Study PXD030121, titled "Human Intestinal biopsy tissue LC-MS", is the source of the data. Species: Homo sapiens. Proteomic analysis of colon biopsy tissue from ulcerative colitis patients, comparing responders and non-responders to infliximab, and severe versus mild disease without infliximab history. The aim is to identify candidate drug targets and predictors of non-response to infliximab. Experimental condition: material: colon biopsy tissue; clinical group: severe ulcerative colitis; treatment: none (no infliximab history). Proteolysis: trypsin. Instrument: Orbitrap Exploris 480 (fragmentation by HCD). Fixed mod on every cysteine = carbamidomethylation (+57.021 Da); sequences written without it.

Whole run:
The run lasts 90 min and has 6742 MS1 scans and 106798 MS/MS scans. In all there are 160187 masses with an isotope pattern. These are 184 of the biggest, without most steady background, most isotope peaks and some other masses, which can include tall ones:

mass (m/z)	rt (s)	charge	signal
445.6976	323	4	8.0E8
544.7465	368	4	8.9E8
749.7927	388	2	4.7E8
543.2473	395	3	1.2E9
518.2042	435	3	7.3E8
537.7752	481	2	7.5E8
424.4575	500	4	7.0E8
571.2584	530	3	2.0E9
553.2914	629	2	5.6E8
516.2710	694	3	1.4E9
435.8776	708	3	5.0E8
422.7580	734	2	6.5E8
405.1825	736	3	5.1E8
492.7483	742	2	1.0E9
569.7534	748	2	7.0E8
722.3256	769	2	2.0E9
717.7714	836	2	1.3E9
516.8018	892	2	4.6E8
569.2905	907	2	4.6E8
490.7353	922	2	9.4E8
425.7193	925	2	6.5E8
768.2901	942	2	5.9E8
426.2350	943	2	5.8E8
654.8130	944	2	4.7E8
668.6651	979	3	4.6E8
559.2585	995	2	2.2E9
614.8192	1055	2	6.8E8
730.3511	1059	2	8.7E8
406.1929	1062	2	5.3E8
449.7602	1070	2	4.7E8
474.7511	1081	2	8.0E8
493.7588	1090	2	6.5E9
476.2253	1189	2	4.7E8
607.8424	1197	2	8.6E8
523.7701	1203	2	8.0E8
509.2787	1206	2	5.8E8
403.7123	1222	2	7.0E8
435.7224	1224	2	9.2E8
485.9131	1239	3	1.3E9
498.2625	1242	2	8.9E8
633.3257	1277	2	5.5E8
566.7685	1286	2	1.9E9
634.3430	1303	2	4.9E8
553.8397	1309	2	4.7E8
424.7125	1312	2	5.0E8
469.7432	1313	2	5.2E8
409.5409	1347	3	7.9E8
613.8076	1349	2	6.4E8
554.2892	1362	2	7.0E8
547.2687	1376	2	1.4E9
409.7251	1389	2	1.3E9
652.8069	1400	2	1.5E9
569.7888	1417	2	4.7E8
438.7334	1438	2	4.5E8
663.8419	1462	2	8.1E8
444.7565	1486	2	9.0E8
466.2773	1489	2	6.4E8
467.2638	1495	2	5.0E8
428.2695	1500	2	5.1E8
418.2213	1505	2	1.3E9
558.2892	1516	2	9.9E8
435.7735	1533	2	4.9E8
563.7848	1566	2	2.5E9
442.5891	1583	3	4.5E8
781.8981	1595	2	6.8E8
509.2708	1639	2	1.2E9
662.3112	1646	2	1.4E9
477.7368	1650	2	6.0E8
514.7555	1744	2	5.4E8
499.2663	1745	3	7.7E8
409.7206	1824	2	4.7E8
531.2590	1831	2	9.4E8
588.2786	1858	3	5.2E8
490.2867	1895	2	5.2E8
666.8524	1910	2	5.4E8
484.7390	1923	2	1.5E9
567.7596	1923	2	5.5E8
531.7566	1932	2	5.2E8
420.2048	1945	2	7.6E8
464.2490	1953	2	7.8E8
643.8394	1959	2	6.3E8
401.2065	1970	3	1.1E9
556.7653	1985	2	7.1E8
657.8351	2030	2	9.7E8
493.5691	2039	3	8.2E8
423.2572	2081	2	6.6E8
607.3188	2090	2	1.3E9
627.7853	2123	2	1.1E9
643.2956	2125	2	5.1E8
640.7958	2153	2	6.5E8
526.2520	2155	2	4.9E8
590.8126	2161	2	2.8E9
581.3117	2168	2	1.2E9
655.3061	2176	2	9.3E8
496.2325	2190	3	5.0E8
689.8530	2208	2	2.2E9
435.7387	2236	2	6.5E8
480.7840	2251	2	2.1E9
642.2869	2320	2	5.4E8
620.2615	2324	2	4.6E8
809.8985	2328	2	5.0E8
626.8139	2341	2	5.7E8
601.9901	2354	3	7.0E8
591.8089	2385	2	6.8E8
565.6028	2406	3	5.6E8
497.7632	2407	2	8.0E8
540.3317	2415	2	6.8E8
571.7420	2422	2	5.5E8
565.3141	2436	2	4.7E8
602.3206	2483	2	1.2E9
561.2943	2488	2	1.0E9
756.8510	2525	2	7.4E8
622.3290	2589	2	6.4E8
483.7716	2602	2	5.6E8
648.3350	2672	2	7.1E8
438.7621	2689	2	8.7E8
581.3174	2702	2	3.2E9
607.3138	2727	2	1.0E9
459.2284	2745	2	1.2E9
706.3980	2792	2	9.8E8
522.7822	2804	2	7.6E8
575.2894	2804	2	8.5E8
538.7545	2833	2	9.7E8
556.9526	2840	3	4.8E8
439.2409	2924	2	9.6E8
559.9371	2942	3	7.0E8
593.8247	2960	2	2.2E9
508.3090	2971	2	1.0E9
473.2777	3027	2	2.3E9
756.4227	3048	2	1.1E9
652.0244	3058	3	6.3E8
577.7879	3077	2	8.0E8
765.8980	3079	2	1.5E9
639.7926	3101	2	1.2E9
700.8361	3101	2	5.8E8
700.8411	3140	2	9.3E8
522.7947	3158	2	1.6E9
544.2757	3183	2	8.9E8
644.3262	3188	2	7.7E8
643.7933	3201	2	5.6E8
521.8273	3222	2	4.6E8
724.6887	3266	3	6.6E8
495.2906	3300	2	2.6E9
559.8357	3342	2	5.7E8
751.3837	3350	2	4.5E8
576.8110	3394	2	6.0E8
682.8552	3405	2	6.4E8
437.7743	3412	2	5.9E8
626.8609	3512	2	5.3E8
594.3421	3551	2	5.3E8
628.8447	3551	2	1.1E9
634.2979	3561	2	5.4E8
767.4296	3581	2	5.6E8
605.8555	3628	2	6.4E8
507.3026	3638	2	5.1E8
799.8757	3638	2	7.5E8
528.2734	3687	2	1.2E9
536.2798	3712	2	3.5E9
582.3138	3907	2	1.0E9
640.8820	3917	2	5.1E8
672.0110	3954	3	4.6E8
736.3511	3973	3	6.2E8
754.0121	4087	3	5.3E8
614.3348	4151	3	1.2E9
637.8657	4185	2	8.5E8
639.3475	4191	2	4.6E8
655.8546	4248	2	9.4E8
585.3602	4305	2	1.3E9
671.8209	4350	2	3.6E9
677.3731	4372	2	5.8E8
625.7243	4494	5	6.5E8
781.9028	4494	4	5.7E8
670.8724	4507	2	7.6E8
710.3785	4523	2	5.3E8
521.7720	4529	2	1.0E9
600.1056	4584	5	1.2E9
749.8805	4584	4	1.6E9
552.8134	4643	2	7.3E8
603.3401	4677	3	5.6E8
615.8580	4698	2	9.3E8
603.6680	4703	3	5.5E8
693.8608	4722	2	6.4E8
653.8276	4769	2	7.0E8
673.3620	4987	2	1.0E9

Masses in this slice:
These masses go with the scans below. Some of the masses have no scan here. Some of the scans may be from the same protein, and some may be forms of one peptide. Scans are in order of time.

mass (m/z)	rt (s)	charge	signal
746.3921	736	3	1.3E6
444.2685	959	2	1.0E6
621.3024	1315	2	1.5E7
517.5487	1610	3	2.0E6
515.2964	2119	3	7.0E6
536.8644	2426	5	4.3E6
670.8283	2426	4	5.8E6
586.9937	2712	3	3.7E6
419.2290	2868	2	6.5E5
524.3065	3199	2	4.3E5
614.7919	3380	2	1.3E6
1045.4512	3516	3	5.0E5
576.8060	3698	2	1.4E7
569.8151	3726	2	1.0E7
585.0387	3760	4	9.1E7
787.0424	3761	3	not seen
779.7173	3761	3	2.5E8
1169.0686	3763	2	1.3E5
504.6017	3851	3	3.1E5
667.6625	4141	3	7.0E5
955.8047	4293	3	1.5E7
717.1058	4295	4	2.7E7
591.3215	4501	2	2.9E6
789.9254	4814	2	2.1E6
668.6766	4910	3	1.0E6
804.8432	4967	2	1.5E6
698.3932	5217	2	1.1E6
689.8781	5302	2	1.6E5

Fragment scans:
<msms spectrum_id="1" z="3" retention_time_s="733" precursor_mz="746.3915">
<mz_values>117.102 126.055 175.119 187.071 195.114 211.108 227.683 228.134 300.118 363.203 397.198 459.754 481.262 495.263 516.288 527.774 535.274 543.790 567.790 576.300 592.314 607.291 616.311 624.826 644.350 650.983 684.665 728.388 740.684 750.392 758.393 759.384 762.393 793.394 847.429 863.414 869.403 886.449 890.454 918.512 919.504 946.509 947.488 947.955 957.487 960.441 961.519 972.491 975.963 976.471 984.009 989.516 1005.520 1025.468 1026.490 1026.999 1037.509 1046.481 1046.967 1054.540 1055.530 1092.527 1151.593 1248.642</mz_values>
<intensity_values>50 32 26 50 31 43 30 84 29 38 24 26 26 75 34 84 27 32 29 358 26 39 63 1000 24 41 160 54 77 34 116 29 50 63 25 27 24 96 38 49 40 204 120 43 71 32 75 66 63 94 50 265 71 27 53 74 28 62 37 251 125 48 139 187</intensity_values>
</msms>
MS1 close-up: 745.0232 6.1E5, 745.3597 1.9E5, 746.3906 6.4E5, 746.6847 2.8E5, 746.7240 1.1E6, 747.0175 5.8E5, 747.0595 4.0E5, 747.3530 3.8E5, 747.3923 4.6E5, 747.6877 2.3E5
Explained peaks: 175.12 is y1, 195.11 is PP internal, 211.11 is b2-NH3, 228.13 is b2, 363.20 is PPPA internal, 397.20 is b6^2, 495.26 is b8^2, 516.29 is y4, 527.77 is y9^2, 535.27 is b9-NH3^2, 543.79 is b9^2, 567.79 is y10-NH3^2, 576.30 is y10^2, 592.31 is b10^2, 616.31 is y11-NH3^2, 624.83 is y11^2, 644.35 is y5, 758.39 is y6, 793.39 is b6, 886.45 is y7, 890.45 is b7, 957.49 is y8, 961.52 is a8, 972.49 is b8-NH3, 989.52 is b8, 1005.52 is y17^2, 1037.51 is y9-NH3, 1054.54 is y9, 1151.59 is y10, 1248.64 is y11
Matches:
* VQEK[+43.0058]QHPVPPPAQNQNQVR (confidence 0.85)
* something unlisted (confidence 0.15)
Source protein: Zyxin (ZYX, Q15942)

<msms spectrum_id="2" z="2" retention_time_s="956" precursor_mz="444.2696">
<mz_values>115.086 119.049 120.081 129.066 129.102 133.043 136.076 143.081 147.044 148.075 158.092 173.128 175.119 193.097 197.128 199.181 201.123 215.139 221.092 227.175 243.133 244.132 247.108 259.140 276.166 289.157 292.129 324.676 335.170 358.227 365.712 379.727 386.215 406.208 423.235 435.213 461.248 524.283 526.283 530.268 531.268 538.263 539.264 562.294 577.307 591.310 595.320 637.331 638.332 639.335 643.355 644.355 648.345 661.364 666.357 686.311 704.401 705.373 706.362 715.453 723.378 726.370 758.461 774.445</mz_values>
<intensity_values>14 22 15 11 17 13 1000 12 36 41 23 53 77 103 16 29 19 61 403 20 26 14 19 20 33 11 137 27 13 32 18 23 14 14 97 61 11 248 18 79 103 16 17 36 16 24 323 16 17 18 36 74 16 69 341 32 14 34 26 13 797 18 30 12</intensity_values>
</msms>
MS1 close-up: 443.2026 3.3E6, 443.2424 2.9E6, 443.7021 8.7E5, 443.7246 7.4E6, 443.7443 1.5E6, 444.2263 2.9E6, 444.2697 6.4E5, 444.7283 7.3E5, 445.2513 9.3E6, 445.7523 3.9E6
Explained peaks: 158.09 is y1-NH3, 175.12 is y1, 199.18 is a2, 227.18 is b2, 461.25 is y4, 562.29 is y5, 643.36 is y6-H2O, 661.36 is y6, 774.45 is y7
Matches:
* LLVTSQAR (confidence 0.80)
* something unlisted (confidence 0.20)
Source protein: E3 ubiquitin-protein ligase UBR4 (UBR4, Q5T4S7), if the peptide is right

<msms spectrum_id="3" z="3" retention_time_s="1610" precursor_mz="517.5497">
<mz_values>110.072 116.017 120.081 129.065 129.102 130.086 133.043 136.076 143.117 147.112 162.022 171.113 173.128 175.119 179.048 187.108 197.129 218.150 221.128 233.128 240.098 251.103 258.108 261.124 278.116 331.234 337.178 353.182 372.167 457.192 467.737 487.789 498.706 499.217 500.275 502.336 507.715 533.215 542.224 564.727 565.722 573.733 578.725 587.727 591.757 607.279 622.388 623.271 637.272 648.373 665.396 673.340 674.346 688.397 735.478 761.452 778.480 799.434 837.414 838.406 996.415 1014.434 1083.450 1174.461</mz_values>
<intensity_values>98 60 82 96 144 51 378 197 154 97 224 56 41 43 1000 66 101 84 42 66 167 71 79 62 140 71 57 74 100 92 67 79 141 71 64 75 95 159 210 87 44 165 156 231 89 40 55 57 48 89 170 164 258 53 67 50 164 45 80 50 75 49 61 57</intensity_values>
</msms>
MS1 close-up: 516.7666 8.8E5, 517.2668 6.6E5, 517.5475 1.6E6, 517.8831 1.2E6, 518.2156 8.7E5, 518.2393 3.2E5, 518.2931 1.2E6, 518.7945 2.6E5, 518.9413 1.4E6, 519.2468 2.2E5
Explained peaks: 110.07 is imm H, 120.08 is imm F, 133.04 is imm C(cam), 136.08 is imm Y, 179.05 is y1, 278.12 is y2, 372.17 is b3, 457.19 is b7^2, 498.71 is b8-H2O^2, 507.72 is b8^2, 578.73 is b9-H2O^2, 587.73 is b9^2, 637.27 is b10^2, 996.42 is b8-H2O, 1014.43 is b8, 1174.46 is b9
Matches:
* AYHPHCFTCVVC (confidence 0.99)
Source protein: Zyxin (ZYX, Q15942)

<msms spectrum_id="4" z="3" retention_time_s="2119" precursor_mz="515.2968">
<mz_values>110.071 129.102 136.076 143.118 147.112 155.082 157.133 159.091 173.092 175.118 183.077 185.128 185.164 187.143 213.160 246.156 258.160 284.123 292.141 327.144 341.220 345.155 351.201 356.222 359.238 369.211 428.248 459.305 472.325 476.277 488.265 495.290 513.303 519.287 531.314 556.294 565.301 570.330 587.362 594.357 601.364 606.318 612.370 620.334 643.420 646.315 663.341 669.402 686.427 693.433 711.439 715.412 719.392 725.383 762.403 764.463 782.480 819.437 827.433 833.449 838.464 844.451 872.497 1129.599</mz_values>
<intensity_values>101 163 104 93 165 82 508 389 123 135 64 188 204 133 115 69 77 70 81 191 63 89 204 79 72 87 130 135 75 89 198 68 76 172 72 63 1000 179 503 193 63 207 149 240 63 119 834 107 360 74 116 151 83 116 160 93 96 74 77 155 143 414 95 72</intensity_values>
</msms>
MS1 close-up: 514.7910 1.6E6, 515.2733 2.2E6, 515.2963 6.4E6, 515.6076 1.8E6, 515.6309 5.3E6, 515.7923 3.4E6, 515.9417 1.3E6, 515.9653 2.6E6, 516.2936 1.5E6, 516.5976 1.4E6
Explained peaks: 129.10 is y1-H2O, 147.11 is y1, 185.16 is a2, 213.16 is b2, 341.22 is b3, 495.29 is b5-H2O, 513.30 is b5, 519.29 is y5, 594.36 is b6-H2O, 606.32 is y6, 612.37 is b6, 646.32 is y7-NH3, 663.34 is y7, 693.43 is b7-H2O, 711.44 is b7, 762.40 is y8, 764.46 is b8-H2O, 782.48 is b8, 833.45 is y9
Matches:
* VLQATVVAVGSGSK[+43.0058]GK (confidence 0.90)
Source protein: 10 kDa heat shock protein, mitochondrial (HSPE1, P61604)

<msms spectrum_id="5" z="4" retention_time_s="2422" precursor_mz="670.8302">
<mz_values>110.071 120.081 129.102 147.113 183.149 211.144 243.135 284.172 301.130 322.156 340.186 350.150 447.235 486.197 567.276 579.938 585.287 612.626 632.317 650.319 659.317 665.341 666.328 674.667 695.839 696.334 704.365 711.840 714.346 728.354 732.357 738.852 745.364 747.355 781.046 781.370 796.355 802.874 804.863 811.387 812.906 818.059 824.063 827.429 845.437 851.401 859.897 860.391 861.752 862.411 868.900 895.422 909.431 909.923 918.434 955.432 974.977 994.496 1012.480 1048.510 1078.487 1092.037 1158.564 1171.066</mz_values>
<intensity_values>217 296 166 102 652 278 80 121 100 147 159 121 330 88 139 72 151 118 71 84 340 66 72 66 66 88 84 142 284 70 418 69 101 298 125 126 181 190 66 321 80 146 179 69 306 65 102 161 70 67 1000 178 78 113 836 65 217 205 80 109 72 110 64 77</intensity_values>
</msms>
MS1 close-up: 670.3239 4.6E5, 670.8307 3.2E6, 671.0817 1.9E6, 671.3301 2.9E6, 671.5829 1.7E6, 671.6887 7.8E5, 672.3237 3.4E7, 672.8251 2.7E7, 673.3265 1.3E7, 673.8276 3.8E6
Explained peaks: 110.07 is imm H, 120.08 is imm F, 129.10 is y1-H2O, 147.11 is y1, 183.15 is a2, 211.14 is b2, 243.14 is LE internal, 284.17 is y2, 301.13 is YH internal, 340.19 is b3, 447.24 is y3, 567.28 is b6-H2O, 585.29 is b6, 612.63 is y15^3, 650.32 is y16^3, 659.32 is y5, 666.33 is prec-H2O^4, 674.67 is b18^3, 704.37 is a7, 711.84 is y11^2, 714.35 is b7-H2O, 728.35 is y18^3, 732.36 is b7, 745.36 is b20^3, 747.36 is y12^2, 781.05 is y20^3, 802.87 is y13-NH3^2, 811.39 is y13^2, 824.06 is y21^3, 827.43 is b8-H2O, 845.44 is b8, 859.90 is y14-H2O^2, 860.39 is y14-NH3^2, 861.75 is y22^3, 868.90 is y14^2, 909.43 is y15-H2O^2, 909.92 is y15-NH3^2, 918.43 is y15^2, 974.98 is y16^2, 1048.51 is y17^2, 1171.07 is y20^2
Matches:
* PLEGTSFIVDQANRPHCVPDYHK (confidence 0.99)
Source protein: Zyxin (ZYX, Q15942)

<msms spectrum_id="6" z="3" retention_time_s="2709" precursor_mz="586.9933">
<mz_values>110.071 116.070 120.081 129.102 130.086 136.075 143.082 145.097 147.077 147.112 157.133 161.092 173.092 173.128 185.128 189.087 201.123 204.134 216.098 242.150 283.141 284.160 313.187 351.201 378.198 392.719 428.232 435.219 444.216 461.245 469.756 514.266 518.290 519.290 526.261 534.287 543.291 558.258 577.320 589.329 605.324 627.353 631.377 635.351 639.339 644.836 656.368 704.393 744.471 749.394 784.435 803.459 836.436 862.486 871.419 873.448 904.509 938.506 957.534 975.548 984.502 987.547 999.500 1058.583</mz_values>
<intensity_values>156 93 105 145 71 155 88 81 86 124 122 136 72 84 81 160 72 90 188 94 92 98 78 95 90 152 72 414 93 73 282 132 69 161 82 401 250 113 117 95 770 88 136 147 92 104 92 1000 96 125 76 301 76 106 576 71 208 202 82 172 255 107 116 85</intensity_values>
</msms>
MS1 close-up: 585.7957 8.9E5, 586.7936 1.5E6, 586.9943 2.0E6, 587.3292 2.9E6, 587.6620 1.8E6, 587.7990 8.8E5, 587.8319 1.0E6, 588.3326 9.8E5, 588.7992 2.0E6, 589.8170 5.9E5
Explained peaks: 129.10 is y1-H2O, 130.09 is y1-NH3, 145.10 is AT-CO internal, 147.11 is y1, 173.09 is AT internal, 173.13 is TV-CO internal, 201.12 is TV internal, 216.10 is b2, 242.15 is LQ internal, 313.19 is LQA internal, 378.20 is y4, 392.72 is b7^2, 428.23 is b8^2, 435.22 is y5, 444.22 is b4, 469.76 is b9-H2O^2, 519.29 is b10-H2O^2, 526.26 is b5-NH3, 534.29 is y6, 543.29 is b5, 605.32 is y7, 639.34 is b6-NH3, 656.37 is b6, 704.39 is y8, 784.44 is b7, 803.46 is y9, 904.51 is y10, 938.51 is b9-H2O, 957.53 is y11-H2O, 975.55 is y11
Matches:
* SQGK[+43.0058]VLQATVVAVGSGSK (confidence 0.90)
Source protein: 10 kDa heat shock protein, mitochondrial (HSPE1, P61604)

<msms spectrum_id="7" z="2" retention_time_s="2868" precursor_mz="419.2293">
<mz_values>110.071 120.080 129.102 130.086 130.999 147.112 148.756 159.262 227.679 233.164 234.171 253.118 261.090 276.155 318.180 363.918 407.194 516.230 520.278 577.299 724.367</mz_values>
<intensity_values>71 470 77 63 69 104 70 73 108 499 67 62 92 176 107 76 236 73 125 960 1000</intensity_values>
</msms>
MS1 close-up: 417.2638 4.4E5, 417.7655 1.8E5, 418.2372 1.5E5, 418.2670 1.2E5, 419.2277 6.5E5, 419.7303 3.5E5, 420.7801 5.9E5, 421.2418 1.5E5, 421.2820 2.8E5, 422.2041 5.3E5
Explained peaks: 120.08 is imm F, 129.10 is y1-H2O, 130.09 is y1-NH3, 147.11 is y1, 233.16 is a2, 261.09 is ME internal, 276.16 is y2, 318.18 is b3, 407.19 is y3, 520.28 is y4, 577.30 is y5, 724.37 is y6
Matches:
* IFGLMEK (confidence 0.99)
Source protein: Regulator of G-protein signaling 3 (RGS3, P49796)

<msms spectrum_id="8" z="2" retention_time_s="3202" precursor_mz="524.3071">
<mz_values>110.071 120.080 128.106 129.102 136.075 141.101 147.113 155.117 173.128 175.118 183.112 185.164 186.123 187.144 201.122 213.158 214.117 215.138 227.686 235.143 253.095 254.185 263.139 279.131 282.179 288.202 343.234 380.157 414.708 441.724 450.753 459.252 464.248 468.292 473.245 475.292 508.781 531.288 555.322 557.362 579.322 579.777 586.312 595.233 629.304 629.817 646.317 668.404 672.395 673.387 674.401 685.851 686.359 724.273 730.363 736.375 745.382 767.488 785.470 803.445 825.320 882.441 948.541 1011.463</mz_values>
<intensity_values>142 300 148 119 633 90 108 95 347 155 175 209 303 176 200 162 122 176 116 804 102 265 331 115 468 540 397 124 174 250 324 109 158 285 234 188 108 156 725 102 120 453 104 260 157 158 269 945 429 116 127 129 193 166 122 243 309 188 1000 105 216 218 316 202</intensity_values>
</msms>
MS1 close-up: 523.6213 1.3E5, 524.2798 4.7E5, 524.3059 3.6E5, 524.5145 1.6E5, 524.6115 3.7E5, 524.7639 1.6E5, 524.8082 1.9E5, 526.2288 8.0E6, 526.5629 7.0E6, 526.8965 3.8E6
Explained peaks: 129.10 is y1-H2O, 136.08 is imm Y, 147.11 is y1, 235.14 is a2, 263.14 is b2, 343.23 is y3, 473.25 is b4-H2O, 557.36 is y5, 672.40 is y6, 785.47 is y7, 948.54 is y8
Matches:
* VYLDLTPVK (confidence 0.99)
Source protein: Actin filament-associated protein 1-like 2 (AFAP1L2, Q8N4X5)
Apparently also in the isolation window: VTLVFEHVDQDLR, 3+, precursor 524.28. Ions: 175.12 is y1, 201.12 is b2, 288.20 is y2, 531.29 is y4, 646.32 is y5, 745.38 is y6, 882.44 is y7

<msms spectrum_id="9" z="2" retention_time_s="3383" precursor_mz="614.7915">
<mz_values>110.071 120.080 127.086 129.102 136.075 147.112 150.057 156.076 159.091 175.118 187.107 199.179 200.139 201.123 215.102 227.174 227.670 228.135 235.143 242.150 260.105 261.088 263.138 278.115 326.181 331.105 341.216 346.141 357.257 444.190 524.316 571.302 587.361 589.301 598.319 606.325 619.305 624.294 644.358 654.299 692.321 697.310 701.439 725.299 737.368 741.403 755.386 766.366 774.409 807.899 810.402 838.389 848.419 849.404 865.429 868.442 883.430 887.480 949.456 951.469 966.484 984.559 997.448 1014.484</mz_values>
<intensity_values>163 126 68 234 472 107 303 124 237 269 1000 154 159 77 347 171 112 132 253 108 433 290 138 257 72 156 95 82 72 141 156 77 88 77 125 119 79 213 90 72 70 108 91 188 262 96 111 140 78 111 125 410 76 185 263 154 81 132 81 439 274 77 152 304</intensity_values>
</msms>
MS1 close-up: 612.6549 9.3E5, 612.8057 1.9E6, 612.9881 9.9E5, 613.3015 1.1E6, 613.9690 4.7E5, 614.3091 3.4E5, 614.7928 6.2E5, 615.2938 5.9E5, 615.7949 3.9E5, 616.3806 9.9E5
Explained peaks: 110.07 is imm H, 150.06 is y1, 187.11 is a2, 215.10 is b2, 260.11 is y2-H2O, 261.09 is y2-NH3, 278.12 is y2, 346.14 is b3, 697.31 is a6, 725.30 is b6, 755.39 is y6, 838.39 is b7, 883.43 is y7, 951.47 is b8, 997.45 is y8-NH3, 1014.48 is y8
Matches:
* DVMQNHLLQM (confidence 0.99)
Source protein: Glucose-6-phosphate 1-dehydrogenase (G6PD, P11413)

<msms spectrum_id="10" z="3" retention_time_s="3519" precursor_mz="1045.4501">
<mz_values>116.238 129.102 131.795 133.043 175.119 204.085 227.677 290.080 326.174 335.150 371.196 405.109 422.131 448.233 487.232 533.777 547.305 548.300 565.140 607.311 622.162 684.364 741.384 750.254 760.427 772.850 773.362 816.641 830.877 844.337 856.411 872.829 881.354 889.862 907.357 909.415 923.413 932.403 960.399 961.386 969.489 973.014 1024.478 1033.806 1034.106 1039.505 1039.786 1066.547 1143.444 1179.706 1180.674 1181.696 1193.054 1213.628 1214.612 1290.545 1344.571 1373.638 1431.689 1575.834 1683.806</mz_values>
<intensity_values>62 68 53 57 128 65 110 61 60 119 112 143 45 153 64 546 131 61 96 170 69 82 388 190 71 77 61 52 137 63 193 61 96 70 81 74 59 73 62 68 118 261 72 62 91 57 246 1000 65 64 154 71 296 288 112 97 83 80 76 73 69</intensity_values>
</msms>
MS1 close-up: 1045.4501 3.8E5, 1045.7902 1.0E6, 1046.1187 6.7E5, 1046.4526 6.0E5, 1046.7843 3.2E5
Explained peaks: 133.04 is a1, 175.12 is y1, 290.08 is b2, 326.17 is PLD internal, 335.15 is y2, 371.20 is y6^2, 405.11 is b3, 448.23 is y3, 533.78 is y9^2, 547.31 is y4, 565.14 is b4, 607.31 is y10^2, 622.16 is b5, 684.36 is y5, 741.38 is y6, 750.25 is b6, 772.85 is y13^2, 844.34 is b15-NH3^2, 856.41 is y7, 881.35 is b16^2, 923.41 is y16^2, 932.40 is a8, 960.40 is b8, 961.39 is b17^2, 969.49 is y8, 1039.79 is prec-NH3^3, 1066.55 is y9, 1193.05 is y21^2, 1213.63 is y10, 1373.64 is y11
Matches:
* CEDCGKPLSIEADDNGCFPLDGHVLCR (confidence 0.99)
Source protein: Zyxin (ZYX, Q15942)

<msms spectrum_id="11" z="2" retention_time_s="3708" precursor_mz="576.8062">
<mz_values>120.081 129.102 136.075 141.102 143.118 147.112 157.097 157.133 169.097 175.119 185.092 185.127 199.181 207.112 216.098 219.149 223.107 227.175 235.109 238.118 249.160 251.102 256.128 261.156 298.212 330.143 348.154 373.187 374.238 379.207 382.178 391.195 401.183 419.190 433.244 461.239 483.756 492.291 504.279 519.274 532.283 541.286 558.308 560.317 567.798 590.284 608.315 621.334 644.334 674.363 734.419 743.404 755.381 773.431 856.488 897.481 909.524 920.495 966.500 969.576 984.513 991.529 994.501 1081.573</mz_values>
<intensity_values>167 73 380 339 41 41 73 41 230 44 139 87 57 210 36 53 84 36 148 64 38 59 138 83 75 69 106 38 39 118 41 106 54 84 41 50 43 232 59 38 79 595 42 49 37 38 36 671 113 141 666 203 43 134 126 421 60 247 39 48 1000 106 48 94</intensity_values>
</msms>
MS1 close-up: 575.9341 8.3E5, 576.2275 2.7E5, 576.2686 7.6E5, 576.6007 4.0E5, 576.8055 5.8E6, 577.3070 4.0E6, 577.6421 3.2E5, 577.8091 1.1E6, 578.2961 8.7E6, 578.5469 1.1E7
Explained peaks: 120.08 is imm F, 136.08 is imm Y, 141.10 is a2, 157.10 is PS-CO internal, 169.10 is b2, 175.12 is y1, 185.09 is PS internal, 223.11 is SY-CO internal, 238.12 is b3-H2O, 251.10 is SY internal, 256.13 is b3, 330.14 is PSY-H2O internal, 348.15 is PSY internal, 379.21 is y3, 391.20 is a4, 401.18 is b4-H2O, 419.19 is b4, 461.24 is PSYI internal, 483.76 is y8-H2O^2, 492.29 is y4, 541.29 is y9^2, 567.80 is prec-H2O^2, 590.28 is PSYIE internal, 621.33 is y5, 734.42 is y6, 897.48 is y7, 966.50 is y8-H2O, 984.51 is y8, 1081.57 is y9
Matches:
* APSYIEIFGR (confidence 0.99)
Source protein: E3 ubiquitin-protein ligase UBR4 (UBR4, Q5T4S7)
Apparently also in the isolation window: YAFVNWINK, 2+, precursor 577.80. Ions: 147.11 is y1, 235.11 is b2, 261.16 is y2, 374.24 is y3, 382.18 is b3, 560.32 is y4, 674.36 is y5, 773.43 is y6, 920.50 is y7, 991.53 is y8

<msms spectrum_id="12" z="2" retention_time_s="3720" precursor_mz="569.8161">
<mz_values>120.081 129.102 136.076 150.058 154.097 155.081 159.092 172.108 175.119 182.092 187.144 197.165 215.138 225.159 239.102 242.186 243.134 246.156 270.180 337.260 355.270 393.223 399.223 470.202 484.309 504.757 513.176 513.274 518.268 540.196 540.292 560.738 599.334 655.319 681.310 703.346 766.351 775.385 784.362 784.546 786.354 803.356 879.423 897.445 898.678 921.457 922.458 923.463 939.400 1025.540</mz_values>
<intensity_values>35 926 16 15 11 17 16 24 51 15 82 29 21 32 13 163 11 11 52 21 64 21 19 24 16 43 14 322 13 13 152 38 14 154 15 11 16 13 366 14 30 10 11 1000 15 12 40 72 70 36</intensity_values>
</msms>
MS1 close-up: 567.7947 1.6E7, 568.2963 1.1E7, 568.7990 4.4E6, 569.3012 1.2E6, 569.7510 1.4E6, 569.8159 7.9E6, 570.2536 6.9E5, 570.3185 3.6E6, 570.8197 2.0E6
Explained peaks: 120.08 is imm F, 175.12 is y1, 215.14 is LE-CO internal, 225.16 is b2-NH3, 242.19 is b2, 243.13 is LE internal, 246.16 is y2, 337.26 is b3-H2O, 355.27 is b3, 393.22 is y3, 484.31 is b4, 504.76 is y8-NH3^2, 513.27 is y8^2, 540.29 is y4, 599.33 is b5, 655.32 is y5, 766.35 is y6-H2O, 784.36 is y6, 897.45 is y7, 1025.54 is y8
Matches:
* LKLEDFFAR (confidence 0.99)
Source protein: Glucose-6-phosphate 1-dehydrogenase (G6PD, P11413)

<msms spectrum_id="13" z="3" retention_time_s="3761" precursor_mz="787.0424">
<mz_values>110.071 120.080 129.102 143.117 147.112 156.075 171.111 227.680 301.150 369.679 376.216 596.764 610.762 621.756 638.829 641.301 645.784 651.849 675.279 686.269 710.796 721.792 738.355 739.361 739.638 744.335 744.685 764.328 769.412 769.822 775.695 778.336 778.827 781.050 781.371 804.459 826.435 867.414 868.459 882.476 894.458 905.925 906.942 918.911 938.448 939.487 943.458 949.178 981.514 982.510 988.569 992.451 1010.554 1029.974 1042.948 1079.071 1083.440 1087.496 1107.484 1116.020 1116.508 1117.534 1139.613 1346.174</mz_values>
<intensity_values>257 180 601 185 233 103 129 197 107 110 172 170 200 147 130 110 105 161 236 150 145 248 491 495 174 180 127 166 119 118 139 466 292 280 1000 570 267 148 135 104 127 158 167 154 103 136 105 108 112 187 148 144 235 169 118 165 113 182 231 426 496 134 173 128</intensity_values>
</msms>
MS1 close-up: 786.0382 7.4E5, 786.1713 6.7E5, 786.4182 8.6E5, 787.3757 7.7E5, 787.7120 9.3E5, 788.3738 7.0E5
Explained peaks: 110.07 is imm H, 120.08 is imm F, 129.10 is y1-H2O, 147.11 is y1, 301.15 is b3, 376.22 is y3, 610.76 is b11^2, 638.83 is y11^2, 686.27 is b12^2, 721.79 is b13^2, 769.82 is b14-NH3^2, 778.34 is b14^2, 781.05 is prec-H2O^3, 781.37 is prec-NH3^3, 804.46 is y7, 905.93 is y16^2, 918.91 is b17^2, 988.57 is y9, 992.45 is b18^2, 1029.97 is y18^2, 1083.44 is b10, 1087.50 is y19^2, 1107.48 is y20-NH3^2, 1116.02 is y20^2, 1139.61 is y10
Matches:
* KGDTFSCMVGHEALPLAFTQK with a sodium ion in place of a proton (+21.982 Da); the site is not settled (confidence 0.90)
Source protein: Immunoglobulin heavy constant alpha 1 (IGHA1, P01876)

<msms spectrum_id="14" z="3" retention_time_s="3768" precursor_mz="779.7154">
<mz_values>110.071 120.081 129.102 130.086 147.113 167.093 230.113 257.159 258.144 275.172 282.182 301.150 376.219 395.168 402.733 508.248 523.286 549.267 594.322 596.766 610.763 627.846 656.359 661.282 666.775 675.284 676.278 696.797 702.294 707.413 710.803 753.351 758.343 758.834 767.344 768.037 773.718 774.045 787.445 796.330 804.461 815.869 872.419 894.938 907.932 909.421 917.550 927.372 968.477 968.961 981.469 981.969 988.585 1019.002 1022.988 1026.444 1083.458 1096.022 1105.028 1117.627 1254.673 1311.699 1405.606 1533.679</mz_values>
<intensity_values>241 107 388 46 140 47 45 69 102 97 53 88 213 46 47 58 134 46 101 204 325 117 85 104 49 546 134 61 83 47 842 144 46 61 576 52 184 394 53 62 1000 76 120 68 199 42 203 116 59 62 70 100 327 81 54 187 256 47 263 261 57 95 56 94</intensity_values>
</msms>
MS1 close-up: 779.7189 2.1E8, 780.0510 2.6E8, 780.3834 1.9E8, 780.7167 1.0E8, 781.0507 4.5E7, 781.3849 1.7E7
Against scan 13, this peptide measures about 21.98 Da lighter. Recurring here: that scan's b3, b10, b11^2, y1, y3, y7 and y9. Moved by the same mass, divided by the ion's charge: scan 13's b12^2 to 675.28, b13^2 to 710.80, b14^2 to 767.34, b17^2 to 907.93, b18^2 to 981.47.
Explained peaks: 110.07 is imm H, 120.08 is imm F, 129.10 is y1-H2O, 130.09 is y1-NH3, 147.11 is y1, 230.11 is TQ internal, 257.16 is y2-H2O, 258.14 is y2-NH3, 275.17 is y2, 282.18 is ALP internal, 301.15 is b3, 376.22 is y3, 395.17 is GHEA internal, 402.73 is y7^2, 523.29 is y4, 549.27 is b5, 594.32 is y5, 610.76 is b11^2, 627.85 is y11^2, 656.36 is y12^2, 666.78 is b12-NH3^2, 675.28 is b12^2, 702.29 is b13-NH3^2, 707.41 is y6, 710.80 is b13^2, 758.34 is b14-H2O^2, 758.83 is b14-NH3^2, 767.34 is b14^2, 773.72 is prec-H2O^3, 774.05 is prec-NH3^3, 796.33 is b7, 804.46 is y7, 815.87 is b15^2, 872.42 is b16^2, 894.94 is y16^2, 907.93 is b17^2, 917.55 is y8, 927.37 is b8, 968.48 is y17^2, 981.47 is b18^2, 981.97 is b18^2 isotope, 988.59 is y9, 1019.00 is y18^2, 1022.99 is b19-H2O^2, 1026.44 is b9, 1083.46 is b10, 1096.02 is b20^2, 1105.03 is y20^2, 1117.63 is y10, 1254.67 is y11, 1311.70 is y12, 1533.68 is b14
Matches:
* KGDTFSCMVGHEALPLAFTQK (confidence 0.99)
Source protein: Immunoglobulin heavy constant alpha 1 (IGHA1, P01876)

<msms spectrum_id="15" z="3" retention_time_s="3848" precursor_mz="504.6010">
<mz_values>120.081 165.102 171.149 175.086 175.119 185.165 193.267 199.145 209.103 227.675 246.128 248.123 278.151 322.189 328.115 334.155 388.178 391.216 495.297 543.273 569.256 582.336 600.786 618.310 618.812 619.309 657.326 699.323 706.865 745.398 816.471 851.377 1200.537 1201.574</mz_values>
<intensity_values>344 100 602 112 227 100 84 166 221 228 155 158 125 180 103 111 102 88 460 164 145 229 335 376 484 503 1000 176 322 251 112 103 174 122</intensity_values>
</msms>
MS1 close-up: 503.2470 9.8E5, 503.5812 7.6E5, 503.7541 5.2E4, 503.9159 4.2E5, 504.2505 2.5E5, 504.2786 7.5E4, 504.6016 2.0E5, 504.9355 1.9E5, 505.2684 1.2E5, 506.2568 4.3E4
Explained peaks: 120.08 is imm F, 171.15 is a2, 175.12 is y1, 199.15 is b2, 322.19 is y2, 543.27 is y8^2, 582.34 is y4, 600.79 is y9^2, 657.33 is y10^2, 706.87 is y11^2, 745.40 is y5
Matches:
* VVLDD[-18.0106]KDYFLFR (confidence 0.45)
* VVLDDKD[-18.0106]YFLFR (confidence 0.45)
* something unlisted (confidence 0.10)
These differ only in where the modification sits.
Source protein: 10 kDa heat shock protein, mitochondrial (HSPE1, P61604)

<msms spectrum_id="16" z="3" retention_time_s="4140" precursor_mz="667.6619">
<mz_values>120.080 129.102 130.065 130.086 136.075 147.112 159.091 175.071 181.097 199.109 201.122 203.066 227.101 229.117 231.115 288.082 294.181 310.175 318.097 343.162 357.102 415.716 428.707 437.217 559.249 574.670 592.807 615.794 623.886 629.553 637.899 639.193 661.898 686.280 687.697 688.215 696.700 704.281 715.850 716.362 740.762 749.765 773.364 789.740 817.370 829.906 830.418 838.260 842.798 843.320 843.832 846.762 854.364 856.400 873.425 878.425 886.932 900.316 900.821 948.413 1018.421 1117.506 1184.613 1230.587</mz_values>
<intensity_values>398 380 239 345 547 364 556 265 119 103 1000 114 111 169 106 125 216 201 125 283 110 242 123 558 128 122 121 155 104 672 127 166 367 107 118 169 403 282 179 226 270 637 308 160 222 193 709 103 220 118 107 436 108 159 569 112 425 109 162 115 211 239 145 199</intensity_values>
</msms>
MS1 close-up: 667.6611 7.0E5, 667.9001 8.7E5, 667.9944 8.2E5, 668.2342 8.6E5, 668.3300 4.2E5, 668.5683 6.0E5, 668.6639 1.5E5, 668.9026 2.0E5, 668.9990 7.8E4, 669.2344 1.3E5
Explained peaks: 120.08 is imm F, 201.12 is a2, 229.12 is b2, 343.16 is b3, 559.25 is y9^2, 615.79 is y10^2, 715.85 is y12^2, 773.36 is y13^2, 829.91 is y14^2, 878.43 is y15-NH3^2, 886.93 is y15^2, 1018.42 is y8, 1117.51 is y9, 1230.59 is y10
Matches:
* DINLDSIIVDHQNDSFR (confidence 0.90)
Source protein: Cytochrome b5 reductase 4 (CYB5R4, Q7L1T6)

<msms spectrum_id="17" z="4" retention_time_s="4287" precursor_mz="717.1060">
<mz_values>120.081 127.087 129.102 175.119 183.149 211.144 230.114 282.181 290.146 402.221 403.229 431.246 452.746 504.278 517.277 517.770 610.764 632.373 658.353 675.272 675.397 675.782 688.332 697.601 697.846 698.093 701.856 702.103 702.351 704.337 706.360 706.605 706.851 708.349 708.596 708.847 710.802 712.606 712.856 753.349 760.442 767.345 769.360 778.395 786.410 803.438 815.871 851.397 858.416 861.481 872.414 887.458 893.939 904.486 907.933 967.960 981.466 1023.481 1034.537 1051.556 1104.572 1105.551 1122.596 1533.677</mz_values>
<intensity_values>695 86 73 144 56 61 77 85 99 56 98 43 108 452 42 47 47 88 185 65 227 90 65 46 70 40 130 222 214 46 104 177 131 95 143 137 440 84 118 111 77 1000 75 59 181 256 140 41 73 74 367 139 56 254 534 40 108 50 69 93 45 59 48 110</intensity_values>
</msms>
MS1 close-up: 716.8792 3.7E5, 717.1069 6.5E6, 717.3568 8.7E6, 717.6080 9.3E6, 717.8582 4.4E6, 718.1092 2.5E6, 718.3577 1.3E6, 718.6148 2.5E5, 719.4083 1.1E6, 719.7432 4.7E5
Relative to scan 14, the neutral mass is about 528.27 Da heavier. Recurring here: that scan's b11^2, b13^2, b14, b14^2, b15^2, b16^2, b17^2 and b18^2. Shifted by that mass: scan 14's y2 to 803.44 (y6 here), y3 to 904.49 (y7 here), y4 to 1051.56 (y8 here), y5 to 1122.60 (y9 here).
Explained peaks: 120.08 is imm F, 175.12 is y1, 183.15 is LP-CO internal, 211.14 is LP internal, 230.11 is TQ internal, 282.18 is ALP internal, 290.15 is y2, 402.22 is y6^2, 403.23 is y3, 452.75 is y7^2, 504.28 is y4, 517.28 is y8-H2O^2, 517.77 is y8-NH3^2, 610.76 is b11^2, 658.35 is y5-NH3, 688.33 is b19^3, 710.80 is b13^2, 712.61 is prec-H2O^4, 712.86 is prec-NH3^4, 767.35 is b14^2, 786.41 is y6-NH3, 803.44 is y6, 815.87 is b15^2, 872.41 is b16^2, 887.46 is y7-NH3, 904.49 is y7, 907.93 is b17^2, 981.47 is b18^2, 1023.48 is b19-NH3^2, 1051.56 is y8, 1104.57 is y9-H2O, 1122.60 is y9, 1533.68 is b14
Matches:
* KGDTFSCMVGHEALPLAFTQK[+43.0058]TIDR (confidence 0.90)
Source protein: Immunoglobulin heavy constant alpha 1 (IGHA1, P01876)

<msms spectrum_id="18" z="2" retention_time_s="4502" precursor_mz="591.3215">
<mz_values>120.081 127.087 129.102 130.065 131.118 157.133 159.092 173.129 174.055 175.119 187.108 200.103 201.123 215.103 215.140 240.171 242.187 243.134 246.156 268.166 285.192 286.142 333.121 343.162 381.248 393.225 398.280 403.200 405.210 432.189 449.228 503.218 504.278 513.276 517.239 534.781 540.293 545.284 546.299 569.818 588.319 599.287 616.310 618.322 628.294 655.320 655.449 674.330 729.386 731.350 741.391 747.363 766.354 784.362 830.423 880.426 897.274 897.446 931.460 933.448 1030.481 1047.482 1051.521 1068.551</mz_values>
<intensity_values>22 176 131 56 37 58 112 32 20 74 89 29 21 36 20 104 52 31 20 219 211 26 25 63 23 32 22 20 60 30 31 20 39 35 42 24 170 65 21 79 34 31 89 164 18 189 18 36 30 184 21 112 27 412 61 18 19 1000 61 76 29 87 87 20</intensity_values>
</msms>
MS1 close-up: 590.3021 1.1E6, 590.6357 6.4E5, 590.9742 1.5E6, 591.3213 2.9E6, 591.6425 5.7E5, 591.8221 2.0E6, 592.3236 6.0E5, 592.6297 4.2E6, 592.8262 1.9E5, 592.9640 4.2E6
Against scan 12, this peptide measures about 43.01 Da heavier. The peaks in common include that scan's y1, y2, y3, y4, y5, y6 and y7. Shifted by that mass, divided by the ion's charge: that scan's b2 to 285.19, b3 to 398.28, y8 to 1068.55, y8^2 to 534.78.
Explained peaks: 120.08 is imm F, 175.12 is y1, 215.14 is LE-CO internal, 243.13 is LE internal, 246.16 is y2, 268.17 is b2-NH3, 285.19 is b2, 381.25 is b3-NH3, 393.23 is y3, 398.28 is b3, 449.23 is y7^2, 534.78 is y8^2, 540.29 is y4, 655.32 is y5, 766.35 is y6-H2O, 784.36 is y6, 880.43 is y7-NH3, 897.45 is y7, 1051.52 is y8-NH3, 1068.55 is y8
Matches:
* LK[+43.0058]LEDFFAR (confidence 0.90)
Source protein: Glucose-6-phosphate 1-dehydrogenase (G6PD, P11413)

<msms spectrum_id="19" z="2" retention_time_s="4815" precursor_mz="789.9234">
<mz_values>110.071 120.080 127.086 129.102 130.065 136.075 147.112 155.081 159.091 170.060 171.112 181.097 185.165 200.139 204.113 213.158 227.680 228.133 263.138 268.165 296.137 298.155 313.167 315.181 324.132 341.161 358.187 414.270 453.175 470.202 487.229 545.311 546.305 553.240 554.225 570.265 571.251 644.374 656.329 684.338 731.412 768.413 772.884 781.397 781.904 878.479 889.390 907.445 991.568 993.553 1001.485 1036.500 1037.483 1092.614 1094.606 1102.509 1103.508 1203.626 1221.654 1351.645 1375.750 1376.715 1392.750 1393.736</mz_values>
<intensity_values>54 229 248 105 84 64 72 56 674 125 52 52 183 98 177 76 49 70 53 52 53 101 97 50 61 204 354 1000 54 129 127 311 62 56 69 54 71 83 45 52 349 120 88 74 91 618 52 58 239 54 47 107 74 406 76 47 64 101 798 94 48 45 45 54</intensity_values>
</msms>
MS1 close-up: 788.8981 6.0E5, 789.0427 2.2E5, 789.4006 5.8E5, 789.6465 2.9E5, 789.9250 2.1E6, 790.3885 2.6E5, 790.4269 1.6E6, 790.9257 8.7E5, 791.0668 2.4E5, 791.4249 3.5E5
Explained peaks: 120.08 is imm F, 127.09 is PG-CO internal, 129.10 is y1-H2O, 147.11 is y1, 155.08 is PG internal, 159.09 is imm W, 171.11 is GL internal, 268.17 is PGL internal, 341.16 is b2-NH3, 358.19 is b2, 414.27 is y4, 470.20 is b3-NH3, 487.23 is b3, 545.31 is y5, 570.27 is b4-H2O, 571.25 is b4-NH3, 644.37 is y6, 684.34 is b5-NH3, 731.41 is y7, 878.48 is y8, 991.57 is y9, 1092.61 is y10, 1221.65 is y11, 1392.75 is y12
Matches:
* WK[+43.0058]ETLFSVMPGLK (confidence 0.90)
Source protein: Inter-alpha-trypsin inhibitor heavy chain H4 (ITIH4, Q14624)

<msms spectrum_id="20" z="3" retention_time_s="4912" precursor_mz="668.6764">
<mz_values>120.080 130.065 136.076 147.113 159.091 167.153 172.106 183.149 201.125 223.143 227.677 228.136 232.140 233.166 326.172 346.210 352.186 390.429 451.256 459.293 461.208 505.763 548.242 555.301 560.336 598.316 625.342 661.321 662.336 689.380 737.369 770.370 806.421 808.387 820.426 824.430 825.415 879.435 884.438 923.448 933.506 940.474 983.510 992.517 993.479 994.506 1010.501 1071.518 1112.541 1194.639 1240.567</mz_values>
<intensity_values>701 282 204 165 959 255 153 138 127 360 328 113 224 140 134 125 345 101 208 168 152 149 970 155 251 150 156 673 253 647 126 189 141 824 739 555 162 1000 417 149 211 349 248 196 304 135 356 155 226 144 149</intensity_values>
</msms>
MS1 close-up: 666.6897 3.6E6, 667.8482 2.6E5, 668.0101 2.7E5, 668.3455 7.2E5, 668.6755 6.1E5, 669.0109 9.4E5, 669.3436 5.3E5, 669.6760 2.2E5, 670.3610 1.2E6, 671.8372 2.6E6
Explained peaks: 147.11 is y1, 201.13 is y2-NH3, 346.21 is y3, 459.29 is y4, 560.34 is y5, 689.38 is y6, 737.37 is y13-H2O^2, 770.37 is b7, 820.43 is y7, 923.45 is b9-NH3, 933.51 is y8, 940.47 is b9, 1071.52 is b10
Matches:
* VGELNEQLGMLMETIQAK (confidence 0.99)
Source protein: TBC1 domain family member 2B (TBC1D2B, Q9UPU7)

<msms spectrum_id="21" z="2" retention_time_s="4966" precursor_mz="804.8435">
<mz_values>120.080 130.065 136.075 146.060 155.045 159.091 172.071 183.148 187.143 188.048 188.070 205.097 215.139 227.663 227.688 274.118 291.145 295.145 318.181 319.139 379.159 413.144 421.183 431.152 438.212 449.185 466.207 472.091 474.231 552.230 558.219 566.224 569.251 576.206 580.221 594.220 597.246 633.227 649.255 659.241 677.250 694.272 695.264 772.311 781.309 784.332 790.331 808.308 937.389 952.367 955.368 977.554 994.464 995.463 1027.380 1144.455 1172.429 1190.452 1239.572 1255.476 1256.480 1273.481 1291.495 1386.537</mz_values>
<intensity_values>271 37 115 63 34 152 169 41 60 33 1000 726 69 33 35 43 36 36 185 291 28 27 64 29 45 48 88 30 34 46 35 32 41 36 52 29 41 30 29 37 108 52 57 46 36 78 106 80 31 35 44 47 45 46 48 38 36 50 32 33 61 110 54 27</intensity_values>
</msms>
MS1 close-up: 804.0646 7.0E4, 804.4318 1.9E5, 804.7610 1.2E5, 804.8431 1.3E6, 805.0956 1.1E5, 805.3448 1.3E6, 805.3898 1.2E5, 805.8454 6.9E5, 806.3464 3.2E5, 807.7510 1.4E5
Explained peaks: 120.08 is imm F, 136.08 is imm Y, 155.05 is b2-NH3, 159.09 is imm W, 172.07 is b2, 187.14 is TI-CO internal, 205.10 is y1, 215.14 is TI internal, 291.15 is a3, 295.15 is FF internal, 318.18 is y2, 319.14 is b3, 379.16 is GGYT internal, 438.21 is a4, 449.19 is b4-NH3, 466.21 is b4, 569.25 is a5, 580.22 is b5-NH3, 597.25 is b5, 694.27 is b7-NH3, 952.37 is b10-H2O, 1027.38 is b11, 1190.45 is b12, 1273.48 is b13-H2O, 1291.50 is b13
Matches:
* GNFFMGGSDGGYTIW (confidence 0.99)
Source protein: DAZ-associated protein 2 (DAZAP2, Q15038)

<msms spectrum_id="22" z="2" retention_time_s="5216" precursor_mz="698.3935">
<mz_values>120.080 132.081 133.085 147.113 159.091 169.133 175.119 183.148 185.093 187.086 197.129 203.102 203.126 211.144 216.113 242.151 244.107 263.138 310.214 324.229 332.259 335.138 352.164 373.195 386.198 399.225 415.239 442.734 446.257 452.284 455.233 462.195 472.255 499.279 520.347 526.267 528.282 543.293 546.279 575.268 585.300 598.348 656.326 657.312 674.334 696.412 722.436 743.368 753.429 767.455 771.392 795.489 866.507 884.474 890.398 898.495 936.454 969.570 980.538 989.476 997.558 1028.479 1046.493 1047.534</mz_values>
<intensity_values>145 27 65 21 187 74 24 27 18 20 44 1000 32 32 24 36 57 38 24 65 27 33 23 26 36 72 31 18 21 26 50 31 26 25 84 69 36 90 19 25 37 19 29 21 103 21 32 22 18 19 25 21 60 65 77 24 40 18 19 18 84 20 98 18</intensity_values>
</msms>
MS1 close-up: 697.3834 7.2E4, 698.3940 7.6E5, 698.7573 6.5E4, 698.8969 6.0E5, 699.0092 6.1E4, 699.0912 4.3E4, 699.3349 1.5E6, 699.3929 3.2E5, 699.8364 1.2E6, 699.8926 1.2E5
Explained peaks: 169.13 is PV-CO internal, 183.15 is PL-CO internal, 185.09 is y2-H2O, 197.13 is PV internal, 203.10 is y2, 211.14 is PL internal, 242.15 is b2, 310.21 is LPV internal, 324.23 is PLL internal, 373.20 is b3, 399.23 is y4, 415.24 is LMVA internal, 455.23 is b4-NH3, 472.26 is b4, 520.35 is PLLPV internal, 526.27 is b5-NH3, 543.29 is b5, 656.33 is b6-H2O, 657.31 is b6-NH3, 674.33 is b6, 722.44 is y7, 771.39 is b7, 884.47 is b8, 980.54 is b9-NH3, 997.56 is b9
Matches:
* QLMVAMPLLPVPS (confidence 0.99)
Source protein: PIH1 domain-containing protein 1 (PIH1D1, Q9NWS0)

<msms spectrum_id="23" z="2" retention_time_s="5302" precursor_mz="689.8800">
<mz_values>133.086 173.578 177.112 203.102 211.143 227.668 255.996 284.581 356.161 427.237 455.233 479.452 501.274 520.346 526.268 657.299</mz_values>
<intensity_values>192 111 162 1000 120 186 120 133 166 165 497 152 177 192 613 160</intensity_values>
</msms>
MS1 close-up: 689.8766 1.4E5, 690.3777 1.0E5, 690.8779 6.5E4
Relative to scan 22, the neutral mass is about 17.03 Da lighter. Shared peaks include scan 22's y2. Shifted by that mass: scan 22's b3 to 356.16, b4 to 455.23, b5 to 526.27, b6 to 657.30.
Explained peaks: 203.10 is y2, 211.14 is PL internal, 356.16 is b3, 427.24 is a4, 455.23 is b4, 520.35 is PLLPV internal, 526.27 is b5, 657.30 is b6
Matches:
* [-17.0265]-QLMVAMPLLPVPS (confidence 0.90)
Source protein: PIH1 domain-containing protein 1 (PIH1D1, Q9NWS0)

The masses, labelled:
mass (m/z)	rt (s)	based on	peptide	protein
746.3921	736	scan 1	VQEK[+43.0058]QHPVPPPAQNQNQVR	ZYX
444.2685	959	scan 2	LLVTSQAR (uncertain)	UBR4, if the peptide is right
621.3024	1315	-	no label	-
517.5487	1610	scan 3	AYHPHCFTCVVC	ZYX
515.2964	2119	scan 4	VLQATVVAVGSGSK[+43.0058]GK	HSPE1
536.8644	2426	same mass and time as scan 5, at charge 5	PLEGTSFIVDQANRPHCVPDYHK	ZYX
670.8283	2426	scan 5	PLEGTSFIVDQANRPHCVPDYHK	ZYX
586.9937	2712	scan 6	SQGK[+43.0058]VLQATVVAVGSGSK	HSPE1
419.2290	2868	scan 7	IFGLMEK	RGS3
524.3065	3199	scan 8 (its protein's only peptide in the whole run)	VYLDLTPVK	AFAP1L2 (rests on one peptide)
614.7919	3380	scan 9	DVMQNHLLQM	G6PD
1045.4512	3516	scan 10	CEDCGKPLSIEADDNGCFPLDGHVLCR	ZYX
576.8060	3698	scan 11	APSYIEIFGR	UBR4
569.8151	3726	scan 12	LKLEDFFAR	G6PD
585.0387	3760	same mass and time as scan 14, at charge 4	KGDTFSCMVGHEALPLAFTQK	IGHA1
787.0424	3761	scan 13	KGDTFSCMVGHEALPLAFTQK, carrying a sodium ion in place of a proton (+21.982 Da) at an undetermined site	IGHA1
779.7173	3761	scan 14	KGDTFSCMVGHEALPLAFTQK	IGHA1
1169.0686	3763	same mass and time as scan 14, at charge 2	KGDTFSCMVGHEALPLAFTQK	IGHA1
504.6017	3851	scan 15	VVLDD[-18.0106]KDYFLFR (site uncertain)	HSPE1
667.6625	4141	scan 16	DINLDSIIVDHQNDSFR	CYB5R4
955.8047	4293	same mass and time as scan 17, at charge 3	KGDTFSCMVGHEALPLAFTQK[+43.0058]TIDR	IGHA1
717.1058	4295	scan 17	KGDTFSCMVGHEALPLAFTQK[+43.0058]TIDR	IGHA1
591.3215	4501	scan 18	LK[+43.0058]LEDFFAR	G6PD
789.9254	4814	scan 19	WK[+43.0058]ETLFSVMPGLK	ITIH4
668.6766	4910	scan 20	VGELNEQLGMLMETIQAK	TBC1D2B
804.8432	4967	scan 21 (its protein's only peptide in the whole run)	GNFFMGGSDGGYTIW	DAZAP2 (rests on one peptide)
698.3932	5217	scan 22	QLMVAMPLLPVPS	PIH1D1
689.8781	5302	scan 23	[-17.0265]-QLMVAMPLLPVPS	PIH1D1

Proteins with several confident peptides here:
- Scans 1, 3, 5 and 10: 4 peptides of Zyxin (ZYX, Q15942). These scans cover residues 325-343, 462-473, 476-498 and 537-563 of its 572 residues.
- Scans 4, 6 and 15: 3 peptides of 10 kDa heat shock protein, mitochondrial (HSPE1, P61604). These scans cover residues 37-56 and 81-92 of its 102 residues.
- Scans 9, 12 and 18: 2 peptides of Glucose-6-phosphate 1-dehydrogenase (G6PD, P11413). These scans cover residues 96-104 and 258-267 of its 515 residues.
- Scans 13, 14 and 17: 2 peptides of Immunoglobulin heavy constant alpha 1 (IGHA1, P01876). These scans cover residues 307-331 of its 398 residues.